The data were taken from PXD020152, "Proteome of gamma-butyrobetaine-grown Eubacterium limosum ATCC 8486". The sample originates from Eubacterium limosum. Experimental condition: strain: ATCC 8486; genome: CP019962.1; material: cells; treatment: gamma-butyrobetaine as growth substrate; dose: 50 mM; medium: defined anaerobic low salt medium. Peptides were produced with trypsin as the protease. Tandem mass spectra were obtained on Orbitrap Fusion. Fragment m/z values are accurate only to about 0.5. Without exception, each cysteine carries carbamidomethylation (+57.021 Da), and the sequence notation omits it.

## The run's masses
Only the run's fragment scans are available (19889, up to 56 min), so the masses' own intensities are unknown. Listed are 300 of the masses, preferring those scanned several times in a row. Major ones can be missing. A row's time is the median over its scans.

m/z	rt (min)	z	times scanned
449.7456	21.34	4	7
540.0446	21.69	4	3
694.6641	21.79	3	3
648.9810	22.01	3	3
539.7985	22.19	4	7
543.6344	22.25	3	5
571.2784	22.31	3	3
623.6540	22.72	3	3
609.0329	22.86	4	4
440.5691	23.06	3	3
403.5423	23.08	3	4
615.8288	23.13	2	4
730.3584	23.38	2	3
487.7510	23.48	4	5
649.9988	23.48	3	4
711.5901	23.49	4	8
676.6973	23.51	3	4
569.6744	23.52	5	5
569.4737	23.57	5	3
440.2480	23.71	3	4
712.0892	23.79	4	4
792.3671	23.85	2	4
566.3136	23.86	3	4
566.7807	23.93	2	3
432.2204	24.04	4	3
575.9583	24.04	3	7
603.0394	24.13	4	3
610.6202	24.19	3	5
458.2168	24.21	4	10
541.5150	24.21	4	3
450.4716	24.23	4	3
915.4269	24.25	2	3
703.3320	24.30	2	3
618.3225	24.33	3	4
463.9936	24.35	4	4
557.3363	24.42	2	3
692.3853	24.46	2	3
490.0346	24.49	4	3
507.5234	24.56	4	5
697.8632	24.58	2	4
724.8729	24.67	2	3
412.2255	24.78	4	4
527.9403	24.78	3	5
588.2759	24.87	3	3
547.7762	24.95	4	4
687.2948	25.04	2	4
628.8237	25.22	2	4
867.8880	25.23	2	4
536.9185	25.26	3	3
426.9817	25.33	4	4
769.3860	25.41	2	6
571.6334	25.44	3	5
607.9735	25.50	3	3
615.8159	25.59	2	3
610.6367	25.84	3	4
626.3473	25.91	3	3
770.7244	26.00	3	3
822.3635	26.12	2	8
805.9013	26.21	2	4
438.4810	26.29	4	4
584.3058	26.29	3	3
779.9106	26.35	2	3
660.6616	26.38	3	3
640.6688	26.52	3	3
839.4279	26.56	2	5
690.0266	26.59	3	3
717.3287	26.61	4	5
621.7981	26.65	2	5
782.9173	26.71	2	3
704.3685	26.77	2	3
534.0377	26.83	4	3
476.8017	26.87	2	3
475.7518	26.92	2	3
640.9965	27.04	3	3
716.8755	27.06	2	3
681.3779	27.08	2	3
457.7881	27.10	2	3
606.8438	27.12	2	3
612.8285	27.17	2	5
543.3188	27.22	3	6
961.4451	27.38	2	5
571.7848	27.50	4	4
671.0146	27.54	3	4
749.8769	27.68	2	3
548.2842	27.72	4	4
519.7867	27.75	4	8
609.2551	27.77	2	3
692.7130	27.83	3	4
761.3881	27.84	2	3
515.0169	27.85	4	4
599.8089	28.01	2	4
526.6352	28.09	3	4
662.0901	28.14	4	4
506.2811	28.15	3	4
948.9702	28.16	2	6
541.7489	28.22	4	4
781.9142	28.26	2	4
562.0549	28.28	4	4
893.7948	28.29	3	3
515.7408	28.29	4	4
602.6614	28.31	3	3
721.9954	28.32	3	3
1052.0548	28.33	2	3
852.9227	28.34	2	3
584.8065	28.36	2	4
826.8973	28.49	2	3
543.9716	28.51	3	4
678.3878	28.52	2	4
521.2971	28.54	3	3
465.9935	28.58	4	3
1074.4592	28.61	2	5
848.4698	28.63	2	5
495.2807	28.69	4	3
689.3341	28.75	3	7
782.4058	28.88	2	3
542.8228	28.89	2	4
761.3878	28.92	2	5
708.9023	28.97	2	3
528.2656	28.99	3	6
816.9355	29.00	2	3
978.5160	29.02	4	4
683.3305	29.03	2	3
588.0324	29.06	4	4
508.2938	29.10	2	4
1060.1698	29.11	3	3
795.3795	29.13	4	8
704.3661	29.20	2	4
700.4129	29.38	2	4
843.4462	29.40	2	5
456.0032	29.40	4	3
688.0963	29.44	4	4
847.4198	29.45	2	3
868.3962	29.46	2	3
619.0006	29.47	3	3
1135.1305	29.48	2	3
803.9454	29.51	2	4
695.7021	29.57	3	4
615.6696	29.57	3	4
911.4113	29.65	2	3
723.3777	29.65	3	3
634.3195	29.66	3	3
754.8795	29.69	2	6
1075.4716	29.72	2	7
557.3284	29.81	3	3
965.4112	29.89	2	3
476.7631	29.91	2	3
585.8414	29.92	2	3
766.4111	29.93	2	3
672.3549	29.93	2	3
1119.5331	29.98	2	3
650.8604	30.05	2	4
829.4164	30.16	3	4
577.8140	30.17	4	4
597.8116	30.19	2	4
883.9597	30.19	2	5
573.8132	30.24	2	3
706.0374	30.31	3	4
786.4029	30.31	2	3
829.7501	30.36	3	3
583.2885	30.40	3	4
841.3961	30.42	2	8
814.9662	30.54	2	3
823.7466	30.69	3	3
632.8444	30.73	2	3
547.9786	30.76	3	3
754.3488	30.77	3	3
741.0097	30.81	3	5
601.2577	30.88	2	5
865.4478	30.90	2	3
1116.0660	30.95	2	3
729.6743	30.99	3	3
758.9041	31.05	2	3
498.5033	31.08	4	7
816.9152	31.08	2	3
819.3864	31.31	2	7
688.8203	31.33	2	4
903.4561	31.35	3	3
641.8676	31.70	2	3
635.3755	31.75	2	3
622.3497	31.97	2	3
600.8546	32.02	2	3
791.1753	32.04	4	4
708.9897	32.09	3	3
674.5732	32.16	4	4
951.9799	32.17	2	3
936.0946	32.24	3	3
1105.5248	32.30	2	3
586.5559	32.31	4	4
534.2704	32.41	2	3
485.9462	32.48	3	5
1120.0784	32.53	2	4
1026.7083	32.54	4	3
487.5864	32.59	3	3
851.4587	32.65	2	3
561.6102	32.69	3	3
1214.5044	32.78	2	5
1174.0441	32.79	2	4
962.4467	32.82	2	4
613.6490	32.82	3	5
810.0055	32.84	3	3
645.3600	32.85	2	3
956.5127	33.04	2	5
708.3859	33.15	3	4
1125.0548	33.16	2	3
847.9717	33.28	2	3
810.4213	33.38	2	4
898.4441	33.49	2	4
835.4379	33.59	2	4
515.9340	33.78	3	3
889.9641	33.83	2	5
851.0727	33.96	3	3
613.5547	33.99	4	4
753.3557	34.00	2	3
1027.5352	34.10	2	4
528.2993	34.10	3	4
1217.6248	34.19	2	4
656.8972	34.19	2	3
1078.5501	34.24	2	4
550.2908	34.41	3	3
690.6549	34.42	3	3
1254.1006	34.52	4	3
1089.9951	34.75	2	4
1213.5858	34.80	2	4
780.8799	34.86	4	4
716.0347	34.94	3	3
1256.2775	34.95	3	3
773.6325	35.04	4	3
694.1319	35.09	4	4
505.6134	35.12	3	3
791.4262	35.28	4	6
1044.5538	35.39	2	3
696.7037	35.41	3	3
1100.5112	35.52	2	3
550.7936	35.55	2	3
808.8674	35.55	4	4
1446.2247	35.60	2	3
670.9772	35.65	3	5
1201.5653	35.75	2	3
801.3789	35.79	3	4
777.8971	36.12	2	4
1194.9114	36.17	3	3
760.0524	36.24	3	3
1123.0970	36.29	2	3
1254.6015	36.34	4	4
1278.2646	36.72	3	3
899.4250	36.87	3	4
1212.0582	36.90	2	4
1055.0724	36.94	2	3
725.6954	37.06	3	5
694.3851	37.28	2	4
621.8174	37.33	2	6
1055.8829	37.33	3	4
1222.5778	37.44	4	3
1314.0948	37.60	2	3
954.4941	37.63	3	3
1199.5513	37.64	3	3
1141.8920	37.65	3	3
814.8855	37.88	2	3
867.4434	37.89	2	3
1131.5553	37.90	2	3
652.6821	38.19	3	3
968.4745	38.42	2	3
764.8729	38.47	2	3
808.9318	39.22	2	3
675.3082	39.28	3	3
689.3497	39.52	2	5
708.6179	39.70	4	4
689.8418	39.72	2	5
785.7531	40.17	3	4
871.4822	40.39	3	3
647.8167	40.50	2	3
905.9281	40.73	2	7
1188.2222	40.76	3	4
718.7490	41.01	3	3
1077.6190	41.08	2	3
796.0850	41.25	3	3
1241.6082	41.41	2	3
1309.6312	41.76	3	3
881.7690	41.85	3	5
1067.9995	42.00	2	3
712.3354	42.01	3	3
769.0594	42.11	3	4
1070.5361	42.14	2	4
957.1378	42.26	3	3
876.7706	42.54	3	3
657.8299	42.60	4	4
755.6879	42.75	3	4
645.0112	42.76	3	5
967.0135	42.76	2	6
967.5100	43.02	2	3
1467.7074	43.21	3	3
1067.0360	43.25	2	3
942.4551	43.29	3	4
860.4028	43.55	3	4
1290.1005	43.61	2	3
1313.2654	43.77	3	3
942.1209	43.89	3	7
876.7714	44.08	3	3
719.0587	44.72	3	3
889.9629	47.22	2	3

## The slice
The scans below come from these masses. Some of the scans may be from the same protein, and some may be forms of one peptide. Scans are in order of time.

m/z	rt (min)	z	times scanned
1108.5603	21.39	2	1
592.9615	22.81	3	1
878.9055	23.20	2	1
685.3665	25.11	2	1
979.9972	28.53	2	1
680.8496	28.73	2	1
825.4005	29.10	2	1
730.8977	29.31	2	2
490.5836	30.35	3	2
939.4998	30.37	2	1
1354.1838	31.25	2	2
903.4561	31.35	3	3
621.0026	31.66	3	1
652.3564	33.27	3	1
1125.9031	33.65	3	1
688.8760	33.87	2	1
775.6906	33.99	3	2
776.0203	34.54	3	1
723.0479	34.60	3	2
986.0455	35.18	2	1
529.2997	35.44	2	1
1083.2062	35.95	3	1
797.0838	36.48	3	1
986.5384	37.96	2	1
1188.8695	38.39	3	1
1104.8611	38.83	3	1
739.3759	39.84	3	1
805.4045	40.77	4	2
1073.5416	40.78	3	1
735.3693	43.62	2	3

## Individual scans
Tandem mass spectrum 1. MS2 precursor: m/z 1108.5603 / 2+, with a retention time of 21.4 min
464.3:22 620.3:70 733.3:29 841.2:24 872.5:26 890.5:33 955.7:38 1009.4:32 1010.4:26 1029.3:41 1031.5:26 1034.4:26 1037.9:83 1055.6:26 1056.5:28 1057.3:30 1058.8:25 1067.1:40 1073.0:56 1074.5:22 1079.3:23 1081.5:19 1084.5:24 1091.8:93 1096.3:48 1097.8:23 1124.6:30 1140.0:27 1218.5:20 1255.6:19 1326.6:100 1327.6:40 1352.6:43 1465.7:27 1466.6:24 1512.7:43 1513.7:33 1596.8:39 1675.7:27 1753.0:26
Assignments: 464.3 -> y4, 620.3 -> y6, 733.3 -> y7, 1009.4 -> y9, 1124.6 -> y10, 1326.6 -> y12, 1512.7 -> y14, 1675.7 -> y15, 890.5 -> b8, 1596.8 -> b14, 1753.0 -> b16, 872.5 -> b8-H2O, 1074.5 -> b10-H2O, 1352.6 -> b12-H2O, 1465.7 -> b13-H2O, 1010.4 -> y9 isotope, 1327.6 -> y12 isotope, 1466.6 -> b13-H2O isotope, 1513.7 -> y14 isotope
Putative IDs:
1. QLADIYSVTTDYLLGVDSSR (prob. 90%)

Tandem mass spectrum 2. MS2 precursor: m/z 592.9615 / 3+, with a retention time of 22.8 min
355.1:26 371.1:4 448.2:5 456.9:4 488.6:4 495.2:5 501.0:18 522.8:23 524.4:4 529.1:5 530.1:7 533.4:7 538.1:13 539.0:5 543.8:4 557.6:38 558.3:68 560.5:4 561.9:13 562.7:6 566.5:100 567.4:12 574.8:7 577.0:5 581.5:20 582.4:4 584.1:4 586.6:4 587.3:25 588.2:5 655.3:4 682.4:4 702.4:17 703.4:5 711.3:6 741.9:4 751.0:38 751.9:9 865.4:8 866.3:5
Assignments: 587.3 -> y5, 702.4 -> y6, 865.4 -> y7, 561.9 -> y9++, 682.4 -> y11++, 751.0 -> y12++, 501.0 -> y12+++, 655.3 -> b5, 456.9 -> b7++, 538.1 -> b8++ or y13-H2O+++, 588.2 -> y5 isotope, 703.4 -> y6 isotope, 866.3 -> y7 isotope
Putative IDs:
1. FEHKIEQYN[Deamidated]GNLQR (prob. 95%)

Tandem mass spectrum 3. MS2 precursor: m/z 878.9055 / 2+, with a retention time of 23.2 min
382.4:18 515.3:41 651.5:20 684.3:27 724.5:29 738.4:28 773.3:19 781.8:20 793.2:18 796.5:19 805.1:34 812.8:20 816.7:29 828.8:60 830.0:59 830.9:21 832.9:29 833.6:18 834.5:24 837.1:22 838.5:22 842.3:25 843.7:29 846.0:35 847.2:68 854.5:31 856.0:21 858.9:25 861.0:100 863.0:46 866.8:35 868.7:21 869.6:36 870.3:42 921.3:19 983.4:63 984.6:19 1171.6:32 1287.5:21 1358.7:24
Assignments: 515.3 -> y4, 773.3 -> y6, 983.4 -> y8, 1171.6 -> y10, 870.3 -> p-H2O++
Putative IDs:
1. SPGGTADSTPIEEPENR (prob. 90%)

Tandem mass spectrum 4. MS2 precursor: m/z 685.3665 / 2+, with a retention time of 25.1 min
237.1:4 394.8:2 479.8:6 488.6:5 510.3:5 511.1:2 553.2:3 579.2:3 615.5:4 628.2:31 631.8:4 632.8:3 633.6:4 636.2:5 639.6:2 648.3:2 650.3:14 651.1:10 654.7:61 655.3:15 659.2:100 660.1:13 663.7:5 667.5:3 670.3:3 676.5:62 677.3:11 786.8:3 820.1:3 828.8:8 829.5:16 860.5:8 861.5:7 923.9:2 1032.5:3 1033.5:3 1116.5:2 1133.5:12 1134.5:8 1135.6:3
Assignments: 860.5 -> y8, 1032.5 -> y10, 1133.5 -> y11, 237.1 -> b2, 510.3 -> b5, 1116.5 -> y11-NH3, 650.3 -> a7, 676.5 -> p-H2O++, 1134.5 -> y11 isotope
Putative IDs:
1. VHTGDPAIYGAIR (prob. 98%)

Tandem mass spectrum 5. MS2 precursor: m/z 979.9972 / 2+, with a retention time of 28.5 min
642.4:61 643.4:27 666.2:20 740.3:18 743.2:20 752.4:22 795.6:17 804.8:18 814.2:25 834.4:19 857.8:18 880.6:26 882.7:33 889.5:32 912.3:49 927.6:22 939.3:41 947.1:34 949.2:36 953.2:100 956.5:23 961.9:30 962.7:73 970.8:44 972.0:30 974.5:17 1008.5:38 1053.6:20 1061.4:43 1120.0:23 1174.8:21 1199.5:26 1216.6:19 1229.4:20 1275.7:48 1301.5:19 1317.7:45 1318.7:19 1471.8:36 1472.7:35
Assignments: 642.4 -> y6, 974.5 -> y9, 1061.4 -> y10, 1174.8 -> y11, 1275.7 -> y12, 1471.8 -> y14, 1216.6 -> b12, 1317.7 -> b13, 956.5 -> y9-H2O, 880.6 -> b9-H2O, 970.8 -> p-H2O++, 643.4 -> y6 isotope, 1318.7 -> b13 isotope, 1472.7 -> y14 isotope
Putative IDs:
1. VETGTPVTLSCATPGAEIR (prob. 90%)

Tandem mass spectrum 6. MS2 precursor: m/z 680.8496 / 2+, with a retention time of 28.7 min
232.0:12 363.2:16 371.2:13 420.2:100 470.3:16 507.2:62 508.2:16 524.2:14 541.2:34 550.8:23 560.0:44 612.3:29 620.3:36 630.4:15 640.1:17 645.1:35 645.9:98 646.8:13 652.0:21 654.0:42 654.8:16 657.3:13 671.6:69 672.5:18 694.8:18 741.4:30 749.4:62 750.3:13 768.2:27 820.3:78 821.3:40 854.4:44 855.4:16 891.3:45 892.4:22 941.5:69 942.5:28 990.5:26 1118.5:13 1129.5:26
Assignments: 232.0 -> y2, 363.2 -> y3, 420.2 -> y4, 507.2 -> y5, 620.3 -> y6, 749.4 -> y7, 820.3 -> y8, 891.3 -> y9, 990.5 -> y10, 1118.5 -> y11, 560.0 -> y11++, 371.2 -> b3, 470.3 -> b4, 541.2 -> b5, 612.3 -> b6, 741.4 -> b7, 854.4 -> b8, 941.5 -> b9, 1129.5 -> b11, 550.8 -> y11-H2O++, 524.2 -> b5-NH3, 671.6 -> p-H2O++, 508.2 -> y5 isotope, 750.3 -> y7 isotope, 821.3 -> y8 isotope, 855.4 -> b8 isotope, 892.4 -> y9 isotope, 942.5 -> b9 isotope
Putative IDs:
1. LEQVAAEISGMGR (prob. 99%)

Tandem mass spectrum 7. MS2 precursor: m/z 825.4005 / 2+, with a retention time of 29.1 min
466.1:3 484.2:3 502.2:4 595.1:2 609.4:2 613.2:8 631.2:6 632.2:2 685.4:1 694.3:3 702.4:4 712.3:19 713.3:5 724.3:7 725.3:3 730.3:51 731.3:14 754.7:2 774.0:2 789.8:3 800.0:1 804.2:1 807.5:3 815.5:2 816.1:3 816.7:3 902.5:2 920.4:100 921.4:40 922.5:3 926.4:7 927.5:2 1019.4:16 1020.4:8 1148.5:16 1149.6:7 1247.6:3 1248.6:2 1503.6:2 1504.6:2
Assignments: 609.4 -> y5, 724.3 -> y6, 920.4 -> y8, 1019.4 -> y9, 1148.5 -> y10, 1247.6 -> y11, 502.2 -> b5, 631.2 -> b6, 730.3 -> b7, 926.4 -> b9, 1503.6 -> b14, 902.5 -> y8-H2O, 484.2 -> b5-H2O, 613.2 -> b6-H2O, 712.3 -> b7-H2O, 632.2 -> b6 isotope, 713.3 -> b7-H2O isotope, 725.3 -> y6 isotope, 731.3 -> b7 isotope, 921.4 -> y8 isotope, 927.5 -> b9 isotope, 1020.4 -> y9 isotope, 1149.6 -> y10 isotope, 1248.6 -> y11 isotope, 1504.6 -> b14 isotope
Putative IDs:
1. GTDEVEVPVN[Deamidated]GEYIK (prob. 95%)

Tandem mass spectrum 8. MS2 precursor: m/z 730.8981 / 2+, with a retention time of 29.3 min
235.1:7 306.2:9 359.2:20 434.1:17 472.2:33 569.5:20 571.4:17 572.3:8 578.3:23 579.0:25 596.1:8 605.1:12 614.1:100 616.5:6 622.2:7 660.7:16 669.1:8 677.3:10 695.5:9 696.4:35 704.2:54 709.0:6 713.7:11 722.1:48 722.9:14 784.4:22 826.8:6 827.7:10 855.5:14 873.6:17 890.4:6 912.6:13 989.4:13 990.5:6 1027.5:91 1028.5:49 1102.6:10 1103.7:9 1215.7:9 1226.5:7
Assignments: 359.2 -> y3, 472.2 -> y4, 571.4 -> y5, 784.4 -> y7, 855.5 -> y8, 912.6 -> y9, 1027.5 -> y10, 1226.5 -> y12, 614.1 -> y12++, 695.5 -> y13++, 235.1 -> b2, 306.2 -> b3, 434.1 -> b4, 677.3 -> b7, 890.4 -> b9, 989.4 -> b10, 1102.6 -> b11, 1215.7 -> b12, 578.3 -> y11++ or a6, 722.1 -> p-H2O++, 572.3 -> y5 isotope, 990.5 -> b10 isotope, 1028.5 -> y10 isotope
Putative IDs:
1. AYAQN[Deamidated]GANVVLLAR (prob. 99%)

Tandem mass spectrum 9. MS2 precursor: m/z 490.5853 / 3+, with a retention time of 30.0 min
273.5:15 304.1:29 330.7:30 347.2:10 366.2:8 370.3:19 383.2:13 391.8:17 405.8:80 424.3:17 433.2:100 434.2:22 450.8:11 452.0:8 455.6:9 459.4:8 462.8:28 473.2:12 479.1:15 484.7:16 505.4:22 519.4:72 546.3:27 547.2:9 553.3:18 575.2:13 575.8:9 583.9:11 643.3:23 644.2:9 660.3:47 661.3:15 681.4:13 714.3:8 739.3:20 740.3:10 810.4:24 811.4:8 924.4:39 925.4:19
Assignments: 304.1 -> y2, 433.2 -> y3, 546.3 -> y4, 660.3 -> y5, 330.7 -> y5++, 366.2 -> y6++, 459.4 -> y7++, 424.3 -> b5, 553.3 -> b6, 739.3 -> b7, 370.3 -> b7++, 810.4 -> b8, 405.8 -> b8++, 924.4 -> b9, 462.8 -> b9++, 519.4 -> b10++, 583.9 -> b11++, 643.3 -> y5-NH3, 484.7 -> p-H2O+++, 434.2 -> y3 isotope, 547.2 -> y4 isotope, 644.2 -> y5-NH3 isotope, 661.3 -> y5 isotope, 740.3 -> b7 isotope, 811.4 -> b8 isotope, 925.4 -> b9 isotope
Putative IDs:
1. VPAGVEWANIEER (prob. 99%)

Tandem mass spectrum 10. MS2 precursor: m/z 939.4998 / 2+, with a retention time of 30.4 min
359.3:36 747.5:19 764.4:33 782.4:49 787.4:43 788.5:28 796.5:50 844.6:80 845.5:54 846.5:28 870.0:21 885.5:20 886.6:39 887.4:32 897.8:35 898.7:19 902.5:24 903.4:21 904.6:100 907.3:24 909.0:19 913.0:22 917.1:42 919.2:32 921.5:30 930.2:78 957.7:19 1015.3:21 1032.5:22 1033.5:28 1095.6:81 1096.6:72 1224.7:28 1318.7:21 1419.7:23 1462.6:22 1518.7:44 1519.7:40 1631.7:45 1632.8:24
Assignments: 796.5 -> y7, 1095.6 -> y10, 1224.7 -> y11, 782.4 -> b6, 764.4 -> b6-H2O, 930.2 -> p-H2O++
Putative IDs:
1. LM[Oxidation]TQYEPTTPIAVIQR isolated at M+1 (prob. 75%)

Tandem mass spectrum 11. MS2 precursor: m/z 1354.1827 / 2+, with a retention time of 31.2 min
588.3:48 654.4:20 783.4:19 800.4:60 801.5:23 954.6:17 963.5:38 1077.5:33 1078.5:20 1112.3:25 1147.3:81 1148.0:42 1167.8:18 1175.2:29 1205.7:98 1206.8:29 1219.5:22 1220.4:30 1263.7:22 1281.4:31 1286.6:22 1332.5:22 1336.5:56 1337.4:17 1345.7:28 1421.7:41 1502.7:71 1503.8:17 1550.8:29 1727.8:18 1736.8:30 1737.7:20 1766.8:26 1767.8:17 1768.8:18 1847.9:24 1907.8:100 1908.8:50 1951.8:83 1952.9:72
Assignments: 588.3 -> y5, 800.4 -> y7, 963.5 -> y8, 1077.5 -> y9, 1205.7 -> y10, 1421.7 -> y12, 1550.8 -> y13, 1736.8 -> y14, 1951.8 -> y16, 1112.3 -> y19++, 1219.5 -> y21++, 1286.6 -> b12, 1502.7 -> b14, 1907.8 -> b17, 1281.4 -> b23++, 783.4 -> y7-NH3, 1847.9 -> y15-NH3, 1727.8 -> b16-NH3, 954.6 -> b17++ or b10-NH3, 801.5 -> y7 isotope, 1078.5 -> y9 isotope, 1206.8 -> y10 isotope, 1503.8 -> b14 isotope, 1737.7 -> y14 isotope, 1908.8 -> b17 isotope, 1952.9 -> y16 isotope
Putative IDs:
1. LGVSQTAVSQWETDKNYPDINTIK (prob. 99%)

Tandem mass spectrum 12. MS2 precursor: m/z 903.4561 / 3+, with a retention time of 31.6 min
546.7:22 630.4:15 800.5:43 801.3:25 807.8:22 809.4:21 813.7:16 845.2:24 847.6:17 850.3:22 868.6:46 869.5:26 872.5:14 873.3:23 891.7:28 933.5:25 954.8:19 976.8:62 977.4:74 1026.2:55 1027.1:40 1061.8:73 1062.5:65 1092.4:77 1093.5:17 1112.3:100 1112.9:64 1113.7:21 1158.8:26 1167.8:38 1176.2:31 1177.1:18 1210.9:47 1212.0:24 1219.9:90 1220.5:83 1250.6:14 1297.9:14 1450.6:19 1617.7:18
Compared with scan 11, this peptide measures about 1.00 Da heavier. Recurring here: that scan's y7, y19++ and y21++.
Assignments: 800.5 -> y7, 933.5 -> y15++, 977.4 -> y16++, 1112.3 -> y19++, 1219.9 -> y21++, 813.7 -> y21+++, 873.3 -> b16++, 954.8 -> b17++
Putative IDs:
1. LGVSQTAVSQWETDKN[Deamidated]YPDINTIK (prob. 50%)
2. LGVSQTAVSQ[Deamidated]WETDKNYPDINTIK (prob. 20%)

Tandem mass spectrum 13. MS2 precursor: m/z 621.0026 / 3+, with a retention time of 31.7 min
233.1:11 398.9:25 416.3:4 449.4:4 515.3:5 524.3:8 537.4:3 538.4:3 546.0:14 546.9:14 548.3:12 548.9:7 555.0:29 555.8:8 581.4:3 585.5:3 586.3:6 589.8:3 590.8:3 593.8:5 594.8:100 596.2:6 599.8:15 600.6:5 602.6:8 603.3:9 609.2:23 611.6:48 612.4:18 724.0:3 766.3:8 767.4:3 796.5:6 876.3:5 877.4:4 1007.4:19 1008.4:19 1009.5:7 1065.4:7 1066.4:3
Assignments: 416.3 -> y3, 515.3 -> y4, 586.3 -> y5, 796.5 -> y7, 398.9 -> y7++, 449.4 -> y8++, 548.3 -> y10++, 766.3 -> b6, 1065.4 -> b9, 524.3 -> b9-H2O++, 609.2 -> a5, 767.4 -> b6 isotope, 1066.4 -> b9 isotope
Putative IDs:
1. LMTQYEPTTPIAVIQR (prob. 90%)

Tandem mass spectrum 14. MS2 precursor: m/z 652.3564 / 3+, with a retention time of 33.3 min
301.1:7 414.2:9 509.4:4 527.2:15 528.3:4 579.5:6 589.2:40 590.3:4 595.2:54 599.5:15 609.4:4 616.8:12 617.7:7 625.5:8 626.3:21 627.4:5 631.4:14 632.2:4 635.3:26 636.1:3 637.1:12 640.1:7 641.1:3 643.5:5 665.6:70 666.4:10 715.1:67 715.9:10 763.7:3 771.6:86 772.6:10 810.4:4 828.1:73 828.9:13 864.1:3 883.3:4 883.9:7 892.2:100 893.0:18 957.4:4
Assignments: 579.5 -> y10++, 637.1 -> y11++, 665.6 -> y12++, 715.1 -> y13++, 771.6 -> y14++, 828.1 -> y15++, 892.2 -> y16++, 595.2 -> y16+++, 301.1 -> b3, 414.2 -> b4, 527.2 -> b5, 626.3 -> b6, 609.4 -> b6-NH3, 528.3 -> b5 isotope, 627.4 -> b6 isotope
Putative IDs:
1. TAQILVGDFLGDKYSLSK (prob. 90%)

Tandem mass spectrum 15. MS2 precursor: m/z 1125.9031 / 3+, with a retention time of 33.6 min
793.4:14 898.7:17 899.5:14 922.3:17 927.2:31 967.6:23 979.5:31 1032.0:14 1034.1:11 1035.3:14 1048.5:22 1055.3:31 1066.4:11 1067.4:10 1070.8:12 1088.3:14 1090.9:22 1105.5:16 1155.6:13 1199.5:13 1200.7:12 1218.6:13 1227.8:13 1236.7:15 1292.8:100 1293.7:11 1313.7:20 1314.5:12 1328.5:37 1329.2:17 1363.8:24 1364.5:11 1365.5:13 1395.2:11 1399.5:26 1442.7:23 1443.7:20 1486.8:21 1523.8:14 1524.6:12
Assignments: 922.3 -> y9, 979.5 -> y10, 1066.4 -> y11, 1236.7 -> y13, 967.6 -> y20++, 1032.0 -> y21++, 1313.7 -> b13, 1442.7 -> b14, 1035.3 -> b20++, 1070.8 -> b21++, 1155.6 -> b23++, 1227.8 -> b25++, 1486.8 -> b30++, 1048.5 -> y11-H2O, 1105.5 -> y12-H2O, 1218.6 -> y13-H2O or b25-H2O++, 1443.7 -> b14 isotope
Putative IDs:
1. KETLVLSGSGEVIEPDDDIAAIGSGGNYALSAAR (prob. 90%)

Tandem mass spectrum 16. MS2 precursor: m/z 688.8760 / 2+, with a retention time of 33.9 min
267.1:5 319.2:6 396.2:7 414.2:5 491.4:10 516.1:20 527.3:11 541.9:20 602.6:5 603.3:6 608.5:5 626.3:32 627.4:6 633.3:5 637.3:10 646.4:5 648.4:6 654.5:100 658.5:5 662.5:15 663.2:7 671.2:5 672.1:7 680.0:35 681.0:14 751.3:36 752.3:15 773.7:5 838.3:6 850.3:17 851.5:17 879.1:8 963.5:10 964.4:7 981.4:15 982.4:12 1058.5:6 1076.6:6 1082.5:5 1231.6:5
Assignments: 319.2 -> y3, 751.3 -> y7, 850.3 -> y8, 963.5 -> y9, 1076.6 -> y10, 527.3 -> b5, 626.3 -> b6, 396.2 -> b4-H2O, 608.5 -> b6-H2O, 680.0 -> p-H2O++, 627.4 -> b6 isotope, 752.3 -> y7 isotope, 964.4 -> y9 isotope
Putative IDs:
1. TAQILVGDFLGDK (prob. 99%)

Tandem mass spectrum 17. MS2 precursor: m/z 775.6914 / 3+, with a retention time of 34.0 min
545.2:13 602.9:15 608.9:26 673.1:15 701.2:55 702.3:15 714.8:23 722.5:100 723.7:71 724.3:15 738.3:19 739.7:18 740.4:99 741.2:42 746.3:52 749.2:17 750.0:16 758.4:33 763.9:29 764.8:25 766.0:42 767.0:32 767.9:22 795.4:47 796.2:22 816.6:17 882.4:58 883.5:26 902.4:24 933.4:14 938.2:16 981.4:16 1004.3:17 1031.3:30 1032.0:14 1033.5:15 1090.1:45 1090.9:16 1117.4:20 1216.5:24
Assignments: 738.3 -> y6, 795.4 -> y7, 882.4 -> y8, 981.4 -> y9, 933.4 -> b8, 1004.3 -> b9, 1117.4 -> b10, 1216.5 -> b11, 608.9 -> b11++, 722.5 -> b13++, 766.0 -> b14++, 1033.5 -> b19++, 1090.1 -> b20++, 673.1 -> b12++ or b6-H2O, 796.2 -> y7 isotope, 883.5 -> y8 isotope
Putative IDs:
1. DNCEDGEIALVQVSGYDAEIK (prob. 90%)

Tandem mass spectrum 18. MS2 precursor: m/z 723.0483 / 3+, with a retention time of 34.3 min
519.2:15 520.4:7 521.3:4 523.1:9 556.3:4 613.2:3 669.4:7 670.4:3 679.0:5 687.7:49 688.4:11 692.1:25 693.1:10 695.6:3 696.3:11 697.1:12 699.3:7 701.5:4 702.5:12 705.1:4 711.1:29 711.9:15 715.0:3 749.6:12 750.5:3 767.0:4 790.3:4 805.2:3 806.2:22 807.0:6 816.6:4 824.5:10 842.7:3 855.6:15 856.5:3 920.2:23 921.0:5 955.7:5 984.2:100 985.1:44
Assignments: no ion series assigned
Putative IDs: no peptide assigned

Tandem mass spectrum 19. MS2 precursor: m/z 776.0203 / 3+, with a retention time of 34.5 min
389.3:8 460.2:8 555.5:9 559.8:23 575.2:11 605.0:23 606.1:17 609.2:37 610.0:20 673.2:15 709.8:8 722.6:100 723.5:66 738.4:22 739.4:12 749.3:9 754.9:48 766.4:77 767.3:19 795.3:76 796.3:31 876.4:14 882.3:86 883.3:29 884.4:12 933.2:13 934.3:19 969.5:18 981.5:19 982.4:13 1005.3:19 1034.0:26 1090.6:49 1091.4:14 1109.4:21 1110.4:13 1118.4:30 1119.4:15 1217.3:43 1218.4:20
Relative to scan 17, this peptide measures about 0.99 Da heavier. The peaks in common include that scan's b13++, b14++, b19++, b20++, y6, y7, y8 and y9.
Assignments: 389.3 -> y3, 460.2 -> y4, 575.2 -> y5, 738.4 -> y6, 795.3 -> y7, 882.3 -> y8, 981.5 -> y9, 1109.4 -> y10, 555.5 -> y10++, 605.0 -> y11++, 934.3 -> b8, 1005.3 -> b9, 1118.4 -> b10, 559.8 -> b10++, 1217.3 -> b11, 609.2 -> b11++, 673.2 -> b12++, 722.6 -> b13++, 766.4 -> b14++, 876.4 -> b16++, 969.5 -> b18++, 1034.0 -> b19++, 1090.6 -> b20++, 739.4 -> y6 isotope, 796.3 -> y7 isotope, 883.3 -> y8 isotope, 982.4 -> y9 isotope, 1110.4 -> y10 isotope, 1119.4 -> b10 isotope, 1218.4 -> b11 isotope
Putative IDs:
1. DN[Deamidated]CEDGEIALVQVSGYDAEIK (prob. 85%)

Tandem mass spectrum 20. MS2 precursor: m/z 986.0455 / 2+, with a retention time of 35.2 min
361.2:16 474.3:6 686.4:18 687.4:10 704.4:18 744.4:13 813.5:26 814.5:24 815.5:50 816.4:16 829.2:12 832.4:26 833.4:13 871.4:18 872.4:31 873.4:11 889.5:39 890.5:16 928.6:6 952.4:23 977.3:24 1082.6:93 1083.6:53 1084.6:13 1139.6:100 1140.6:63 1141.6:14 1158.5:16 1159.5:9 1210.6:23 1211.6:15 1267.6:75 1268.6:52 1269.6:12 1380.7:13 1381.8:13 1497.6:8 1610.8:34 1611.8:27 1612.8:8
Assignments: 361.2 -> y3, 474.3 -> y4, 813.5 -> y7, 928.6 -> y8, 1082.6 -> y10, 1139.6 -> y11, 1210.6 -> y12, 1267.6 -> y13, 1380.7 -> y14, 829.2 -> y16++, 704.4 -> b6, 832.4 -> b8, 889.5 -> b9, 1158.5 -> b12, 1497.6 -> b15, 1610.8 -> b16, 686.4 -> b6-H2O, 744.4 -> b7-NH3, 815.5 -> b8-NH3, 871.4 -> b9-H2O, 872.4 -> b9-NH3, 977.3 -> p-H2O++, 816.4 -> b8-NH3 isotope, 833.4 -> b8 isotope, 873.4 -> b9-NH3 isotope, 890.5 -> b9 isotope, 1083.6 -> y10 isotope, 1140.6 -> y11 isotope, 1159.5 -> b12 isotope, 1211.6 -> y12 isotope, 1268.6 -> y13 isotope, 1381.8 -> y14 isotope, 1611.8 -> b16 isotope
Putative IDs:
1. NTVYLIGAGPGDPELITLK (prob. 99%)

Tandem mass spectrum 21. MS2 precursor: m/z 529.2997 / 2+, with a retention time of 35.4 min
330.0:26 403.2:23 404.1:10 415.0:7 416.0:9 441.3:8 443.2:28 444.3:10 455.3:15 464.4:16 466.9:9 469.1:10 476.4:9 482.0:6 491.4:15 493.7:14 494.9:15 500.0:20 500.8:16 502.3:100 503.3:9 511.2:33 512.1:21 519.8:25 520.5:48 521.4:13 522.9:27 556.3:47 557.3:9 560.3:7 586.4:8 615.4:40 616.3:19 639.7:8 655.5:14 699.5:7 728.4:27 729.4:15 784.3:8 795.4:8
Assignments: 403.2 -> y3, 502.3 -> y4, 615.4 -> y5, 728.4 -> y6, 330.0 -> b3, 443.2 -> b4, 556.3 -> b5, 784.3 -> b7, 520.5 -> p-H2O++, 444.3 -> b4 isotope, 503.3 -> y4 isotope, 557.3 -> b5 isotope, 616.3 -> y5 isotope, 729.4 -> y6 isotope
Putative IDs:
1. DDVLIVEVR (prob. 99%)

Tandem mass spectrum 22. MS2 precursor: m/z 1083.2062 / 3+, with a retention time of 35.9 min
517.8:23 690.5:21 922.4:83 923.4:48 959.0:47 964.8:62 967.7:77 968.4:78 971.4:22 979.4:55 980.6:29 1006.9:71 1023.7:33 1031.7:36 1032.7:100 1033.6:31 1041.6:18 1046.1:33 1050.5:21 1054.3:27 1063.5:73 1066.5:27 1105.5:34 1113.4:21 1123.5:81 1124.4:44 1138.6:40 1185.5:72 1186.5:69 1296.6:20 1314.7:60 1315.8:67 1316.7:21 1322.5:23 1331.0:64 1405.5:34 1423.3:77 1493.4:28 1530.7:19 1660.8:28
Against scan 15, the neutral mass is about 128.09 Da lighter. Shared peaks include that scan's y9, y10, y11 and y20++. Moved by the same mass, divided by the ion's charge: scan 15's b13 to 1185.5 (b12 here), b14 to 1314.7 (b13 here), b20++ to 971.4 (b19++ here), b21++ to 1006.9 (b20++ here).
Assignments: 922.4 -> y9, 979.4 -> y10, 1066.5 -> y11, 1123.5 -> y12, 967.7 -> y20++, 1185.5 -> b12, 1314.7 -> b13, 971.4 -> b19++, 1006.9 -> b20++, 1331.0 -> b27++, 1296.6 -> b13-H2O, 923.4 -> y9 isotope, 980.6 -> y10 isotope, 1124.4 -> y12 isotope
Putative IDs:
1. ETLVLSGSGEVIEPDDDIAAIGSGGNYALSAAR (prob. 60%)

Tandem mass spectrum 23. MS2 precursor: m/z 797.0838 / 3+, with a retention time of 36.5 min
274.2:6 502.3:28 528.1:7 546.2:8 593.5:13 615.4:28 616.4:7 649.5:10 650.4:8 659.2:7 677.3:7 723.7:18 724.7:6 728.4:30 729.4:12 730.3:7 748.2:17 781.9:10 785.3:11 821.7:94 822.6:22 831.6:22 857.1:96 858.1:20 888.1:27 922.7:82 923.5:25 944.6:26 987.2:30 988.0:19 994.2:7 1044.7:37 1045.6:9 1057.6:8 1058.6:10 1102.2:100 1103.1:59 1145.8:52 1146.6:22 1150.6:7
Against scan 21, the neutral mass is about 1331.64 Da heavier. The peaks in common include scan 21's y4, y5 and y6.
Assignments: 274.2 -> y2, 502.3 -> y4, 615.4 -> y5, 728.4 -> y6, 1057.6 -> y9, 593.5 -> y10++, 723.7 -> y12++, 821.7 -> y14++, 857.1 -> y15++, 922.7 -> y16++, 987.2 -> y17++, 1044.7 -> y18++, 1102.2 -> y19++, 1145.8 -> y20++, 546.2 -> b5, 677.3 -> b6, 748.2 -> b7, 781.9 -> b14++, 831.6 -> b15++, 888.1 -> b16++, 944.6 -> b17++, 994.2 -> b18++, 1058.6 -> b19++, 528.1 -> b5-H2O, 659.2 -> b6-H2O, 616.4 -> y5 isotope, 729.4 -> y6 isotope
Putative IDs:
1. VSDDEMAPVFLKDDVLIVEVR (prob. 99%)

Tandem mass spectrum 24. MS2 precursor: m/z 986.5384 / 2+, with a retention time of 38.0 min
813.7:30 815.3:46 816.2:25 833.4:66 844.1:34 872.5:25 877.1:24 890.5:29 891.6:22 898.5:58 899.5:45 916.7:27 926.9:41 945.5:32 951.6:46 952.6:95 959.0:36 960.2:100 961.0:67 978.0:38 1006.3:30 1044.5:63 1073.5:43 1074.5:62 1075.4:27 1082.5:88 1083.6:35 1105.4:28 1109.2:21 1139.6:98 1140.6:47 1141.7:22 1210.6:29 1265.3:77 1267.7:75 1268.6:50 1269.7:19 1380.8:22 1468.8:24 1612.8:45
Relative to scan 20, the neutral mass is about 0.99 Da heavier. Recurring here: scan 20's y10, y11, y12, y13 and y14.
Assignments: 1082.5 -> y10, 1139.6 -> y11, 1210.6 -> y12, 1267.7 -> y13, 1380.8 -> y14, 833.4 -> b8, 890.5 -> b9, 1044.5 -> b11, 815.3 -> b8-H2O, 872.5 -> b9-H2O, 816.2 -> b8-H2O isotope, 891.6 -> b9 isotope, 1083.6 -> y10 isotope, 1140.6 -> y11 isotope, 1268.6 -> y13 isotope
Putative IDs:
1. N[Deamidated]TVYLIGAGPGDPELITLK (prob. 85%)

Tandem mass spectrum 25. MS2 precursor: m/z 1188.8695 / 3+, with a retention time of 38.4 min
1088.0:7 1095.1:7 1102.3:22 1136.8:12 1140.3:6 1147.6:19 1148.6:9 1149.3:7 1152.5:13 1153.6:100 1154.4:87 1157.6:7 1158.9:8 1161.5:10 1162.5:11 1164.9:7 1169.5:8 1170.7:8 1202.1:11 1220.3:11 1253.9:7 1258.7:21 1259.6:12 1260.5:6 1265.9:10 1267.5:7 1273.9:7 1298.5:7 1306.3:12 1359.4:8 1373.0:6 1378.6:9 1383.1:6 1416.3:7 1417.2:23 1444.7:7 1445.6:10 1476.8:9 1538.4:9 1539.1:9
Assignments: no ion series assigned
Putative IDs: unknown

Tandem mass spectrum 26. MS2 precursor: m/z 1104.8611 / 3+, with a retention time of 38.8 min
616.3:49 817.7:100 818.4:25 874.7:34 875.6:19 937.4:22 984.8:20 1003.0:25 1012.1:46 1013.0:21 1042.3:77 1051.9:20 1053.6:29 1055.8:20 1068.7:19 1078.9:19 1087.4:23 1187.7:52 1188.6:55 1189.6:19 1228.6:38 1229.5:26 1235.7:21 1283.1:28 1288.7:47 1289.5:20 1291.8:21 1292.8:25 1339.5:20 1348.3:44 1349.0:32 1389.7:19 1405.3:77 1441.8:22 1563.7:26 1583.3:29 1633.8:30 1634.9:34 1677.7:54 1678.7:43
Assignments: 616.3 -> y6, 1187.7 -> y11, 1288.7 -> y12, 1389.7 -> y13, 1633.8 -> y15, 817.7 -> y15++, 874.7 -> y16++, 984.8 -> y18++, 1188.6 -> y21++, 1441.8 -> y26++, 1228.6 -> b11, 1563.7 -> b14, 1677.7 -> b15, 1012.1 -> b18++, 1291.8 -> b23++, 1348.3 -> b24++, 1003.0 -> b18-H2O++, 1053.6 -> b19-H2O++, 1042.3 -> y19++ or y28+++, 1229.5 -> b11 isotope, 1289.5 -> y12 isotope, 1634.9 -> y15 isotope, 1678.7 -> b15 isotope
Putative IDs:
1. DALEHLDAAYEN[Deamidated]GYNPFTTGCQLIIADGLK isolated at M+2 (prob. 80%)
2. DALEHLDAAYENGYN[Deamidated]PFTTGCQLIIADGLK isolated at M+2 (prob. 10%)

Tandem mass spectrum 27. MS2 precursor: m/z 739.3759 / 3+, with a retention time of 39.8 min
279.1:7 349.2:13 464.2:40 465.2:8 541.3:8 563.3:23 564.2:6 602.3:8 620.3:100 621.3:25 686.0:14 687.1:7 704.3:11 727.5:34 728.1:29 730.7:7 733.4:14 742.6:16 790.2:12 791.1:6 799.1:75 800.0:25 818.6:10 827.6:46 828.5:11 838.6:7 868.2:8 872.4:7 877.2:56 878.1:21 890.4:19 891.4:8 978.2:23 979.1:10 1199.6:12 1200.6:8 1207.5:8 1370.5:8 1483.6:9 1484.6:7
Same neutral mass as scan 1, in a different charge state, but 18 min later. Shared peaks include scan 1's b8, y4, y6 and y7.
Assignments: 349.2 -> y3, 464.2 -> y4, 563.3 -> y5, 620.3 -> y6, 733.4 -> y7, 838.6 -> y15++, 541.3 -> b5, 704.3 -> b6, 890.4 -> b8, 1207.5 -> b11, 1370.5 -> b12, 686.0 -> b12++, 1483.6 -> b13, 742.6 -> b13++, 799.1 -> b14++, 827.6 -> b15++, 877.2 -> b16++, 978.2 -> b18++, 602.3 -> y6-H2O, 872.4 -> b8-H2O, 790.2 -> b14-H2O++, 818.6 -> b15-H2O++, 868.2 -> b16-H2O++, 465.2 -> y4 isotope, 564.2 -> y5 isotope, 621.3 -> y6 isotope, 891.4 -> b8 isotope, 1484.6 -> b13 isotope
Putative IDs:
1. QLADIYSVTTDYLLGVDSSR (prob. 99%)

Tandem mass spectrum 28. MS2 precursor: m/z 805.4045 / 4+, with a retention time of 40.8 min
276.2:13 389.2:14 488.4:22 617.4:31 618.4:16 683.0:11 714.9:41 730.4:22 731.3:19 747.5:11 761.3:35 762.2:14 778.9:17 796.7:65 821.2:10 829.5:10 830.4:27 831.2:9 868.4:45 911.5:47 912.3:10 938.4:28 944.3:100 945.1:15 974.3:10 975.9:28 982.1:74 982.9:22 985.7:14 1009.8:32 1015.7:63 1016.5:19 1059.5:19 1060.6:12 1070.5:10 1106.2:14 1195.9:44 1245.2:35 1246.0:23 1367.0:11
Assignments: 276.2 -> y2, 389.2 -> y3, 488.4 -> y4, 617.4 -> y5, 730.4 -> y6, 829.5 -> y7, 1059.5 -> y9, 683.0 -> b19+++, 1195.9 -> b22++, 1245.2 -> b23++, 830.4 -> b23+++, 868.4 -> b24+++, 982.1 -> b27+++, 1015.7 -> b28+++, 911.5 -> b25+++ or y24-H2O+++, 944.3 -> y8 or b26+++, 618.4 -> y5 isotope, 1060.6 -> y9 isotope
Putative IDs:
1. EVLAGHKEDAEIYNSASMTLDDVIEVITR (prob. 90%)

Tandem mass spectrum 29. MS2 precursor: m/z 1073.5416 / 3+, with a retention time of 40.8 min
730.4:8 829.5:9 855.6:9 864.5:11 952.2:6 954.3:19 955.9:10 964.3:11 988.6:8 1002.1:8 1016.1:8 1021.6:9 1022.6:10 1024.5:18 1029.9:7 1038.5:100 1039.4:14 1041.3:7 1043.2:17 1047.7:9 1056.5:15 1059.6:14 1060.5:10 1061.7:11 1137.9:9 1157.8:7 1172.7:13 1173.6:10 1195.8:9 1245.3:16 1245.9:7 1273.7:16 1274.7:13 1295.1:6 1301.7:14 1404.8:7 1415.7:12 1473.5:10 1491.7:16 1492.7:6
The same neutral mass as scan 28, at another charge and at about the same time. Shared peaks include that scan's b22++, b23++, y6 and y9.
Assignments: 730.4 -> y6, 1059.6 -> y9, 1172.7 -> y10, 1273.7 -> y11, 1404.8 -> y12, 1491.7 -> y13, 864.5 -> b8, 1195.8 -> b22++, 1245.3 -> b23++, 1301.7 -> b24++, 1415.7 -> b26++, 855.6 -> b16-H2O++, 1022.6 -> a10, 1060.5 -> y9 isotope, 1173.6 -> y10 isotope, 1492.7 -> y13 isotope
Putative IDs:
1. EVLAGHKEDAEIYNSASMTLDDVIEVITR (prob. 90%)

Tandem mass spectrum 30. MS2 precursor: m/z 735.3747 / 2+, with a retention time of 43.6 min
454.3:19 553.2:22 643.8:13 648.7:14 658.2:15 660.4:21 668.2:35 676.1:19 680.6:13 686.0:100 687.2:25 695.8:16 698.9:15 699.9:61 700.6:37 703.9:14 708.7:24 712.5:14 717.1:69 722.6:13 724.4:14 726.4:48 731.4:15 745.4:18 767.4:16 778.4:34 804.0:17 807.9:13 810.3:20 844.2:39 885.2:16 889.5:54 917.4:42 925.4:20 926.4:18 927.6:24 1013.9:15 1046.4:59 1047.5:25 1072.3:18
Same neutral mass as scan 9, at another charge, but 14 min later. The peaks in common include scan 9's b6, b8 and y5.
Assignments: 660.4 -> y5, 731.4 -> y6, 917.4 -> y7, 1046.4 -> y8, 686.0 -> y12++, 553.2 -> b6, 810.3 -> b8, 726.4 -> p-H2O++, 1047.5 -> y8 isotope
Putative IDs:
1. VPAGVEWANIEER (prob. 90%)

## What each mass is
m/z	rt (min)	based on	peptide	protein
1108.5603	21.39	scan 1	QLADIYSVTTDYLLGVDSSR	XRE family transcriptional regulator (A0AAC9W501)
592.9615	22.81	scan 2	FEHKIEQYN[Deamidated]GNLQR	hslV
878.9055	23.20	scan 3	SPGGTADSTPIEEPENR	Chitobiase/beta-hexosaminidase C-terminal domain-containing protein (A0ABT5UUN8)
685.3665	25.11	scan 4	VHTGDPAIYGAIR	cobM
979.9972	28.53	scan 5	VETGTPVTLSCATPGAEIR	Chitobiase/beta-hexosaminidase C-terminal domain-containing protein (A0ABT5UUN8)
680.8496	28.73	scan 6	LEQVAAEISGMGR	Short-chain dehydrogenase (A0AAC9QS43)
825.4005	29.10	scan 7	GTDEVEVPVN[Deamidated]GEYIK	4Fe-4S ferredoxin (A0AAC9QXS8)
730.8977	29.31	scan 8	AYAQN[Deamidated]GANVVLLAR	Short-chain dehydrogenase (A0AAC9QS43)
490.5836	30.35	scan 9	VPAGVEWANIEER	XRE family transcriptional regulator (A0AAC9W501)
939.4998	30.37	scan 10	LM[Oxidation]TQYEPTTPIAVIQR isolated at M+1 (uncertain)	cobM, if the peptide is right
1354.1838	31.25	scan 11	LGVSQTAVSQWETDKNYPDINTIK	XRE family transcriptional regulator (A0AAC9W501)
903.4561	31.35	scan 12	LGVSQTAVSQWETDKN[Deamidated]YPDINTIK (uncertain)	XRE family transcriptional regulator (A0AAC9W501), if the peptide is right
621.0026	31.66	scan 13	LMTQYEPTTPIAVIQR	cobM
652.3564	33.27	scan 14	TAQILVGDFLGDKYSLSK	cobM
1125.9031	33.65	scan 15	KETLVLSGSGEVIEPDDDIAAIGSGGNYALSAAR	hslV
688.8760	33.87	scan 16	TAQILVGDFLGDK	cobM
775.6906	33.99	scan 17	DNCEDGEIALVQVSGYDAEIK	XRE family transcriptional regulator (A0AAC9W501)
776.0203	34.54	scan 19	DN[Deamidated]CEDGEIALVQVSGYDAEIK	XRE family transcriptional regulator (A0AAC9W501)
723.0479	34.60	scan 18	not assigned	-
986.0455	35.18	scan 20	NTVYLIGAGPGDPELITLK	cobM
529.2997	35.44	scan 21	DDVLIVEVR	XRE family transcriptional regulator (A0AAC9W501)
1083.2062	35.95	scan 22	ETLVLSGSGEVIEPDDDIAAIGSGGNYALSAAR (uncertain)	hslV, if the peptide is right
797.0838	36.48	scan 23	VSDDEMAPVFLKDDVLIVEVR	XRE family transcriptional regulator (A0AAC9W501)
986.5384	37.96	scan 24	N[Deamidated]TVYLIGAGPGDPELITLK	cobM
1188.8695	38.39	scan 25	not assigned	-
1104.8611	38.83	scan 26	DALEHLDAAYEN[Deamidated]GYNPFTTGCQLIIADGLK isolated at M+2 (uncertain)	4Fe-4S ferredoxin (A0AAC9QXS8)
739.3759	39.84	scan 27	QLADIYSVTTDYLLGVDSSR	XRE family transcriptional regulator (A0AAC9W501)
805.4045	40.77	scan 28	EVLAGHKEDAEIYNSASMTLDDVIEVITR	cobM
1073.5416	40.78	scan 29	EVLAGHKEDAEIYNSASMTLDDVIEVITR	cobM
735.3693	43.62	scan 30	VPAGVEWANIEER	XRE family transcriptional regulator (A0AAC9W501)

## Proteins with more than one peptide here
- Scans 1, 9, 11, 17, 19, 21, 23, 27 and 30: 6 peptides of XRE family transcriptional regulator (B2M23_19735, A0AAC9W501). These scans cover residues 22-65, 78-90 and 112-153 of its 197 residues. Scan 12 may belong here too.
- Scans 2 and 15: 2 peptides of ATP-dependent protease subunit HslV (hslV, A0AAC9QXT6). These scans cover residues 65-78 and 106-139 of its 177 residues. Scan 22 may belong here too.
- Scans 3 and 5: 2 peptides of Chitobiase/beta-hexosaminidase C-terminal domain-containing protein (PTZ04_20685, A0ABT5UUN8). These scans cover residues 75-91 and 571-589 of its 1481 residues.
- Scans 4, 13, 14, 16, 20, 24, 28 and 29: 6 peptides of Precorrin-4 C(11)-methyltransferase (cobM, A0AAC9QUW2). These scans cover residues 3-21, 42-70, 81-93, 178-193 and 221-238 of its 253 residues. Scan 10 may belong here too.
- Scans 6 and 8: 2 peptides of Short-chain dehydrogenase (B2M23_04620, A0AAC9QS43). These scans cover residues 25-38 and 43-55 of its 255 residues.
- Scans 7 and 26: 2 peptides of 4Fe-4S ferredoxin (B2M23_20100, A0AAC9QXS8). These scans cover residues 92-136 of its 375 residues.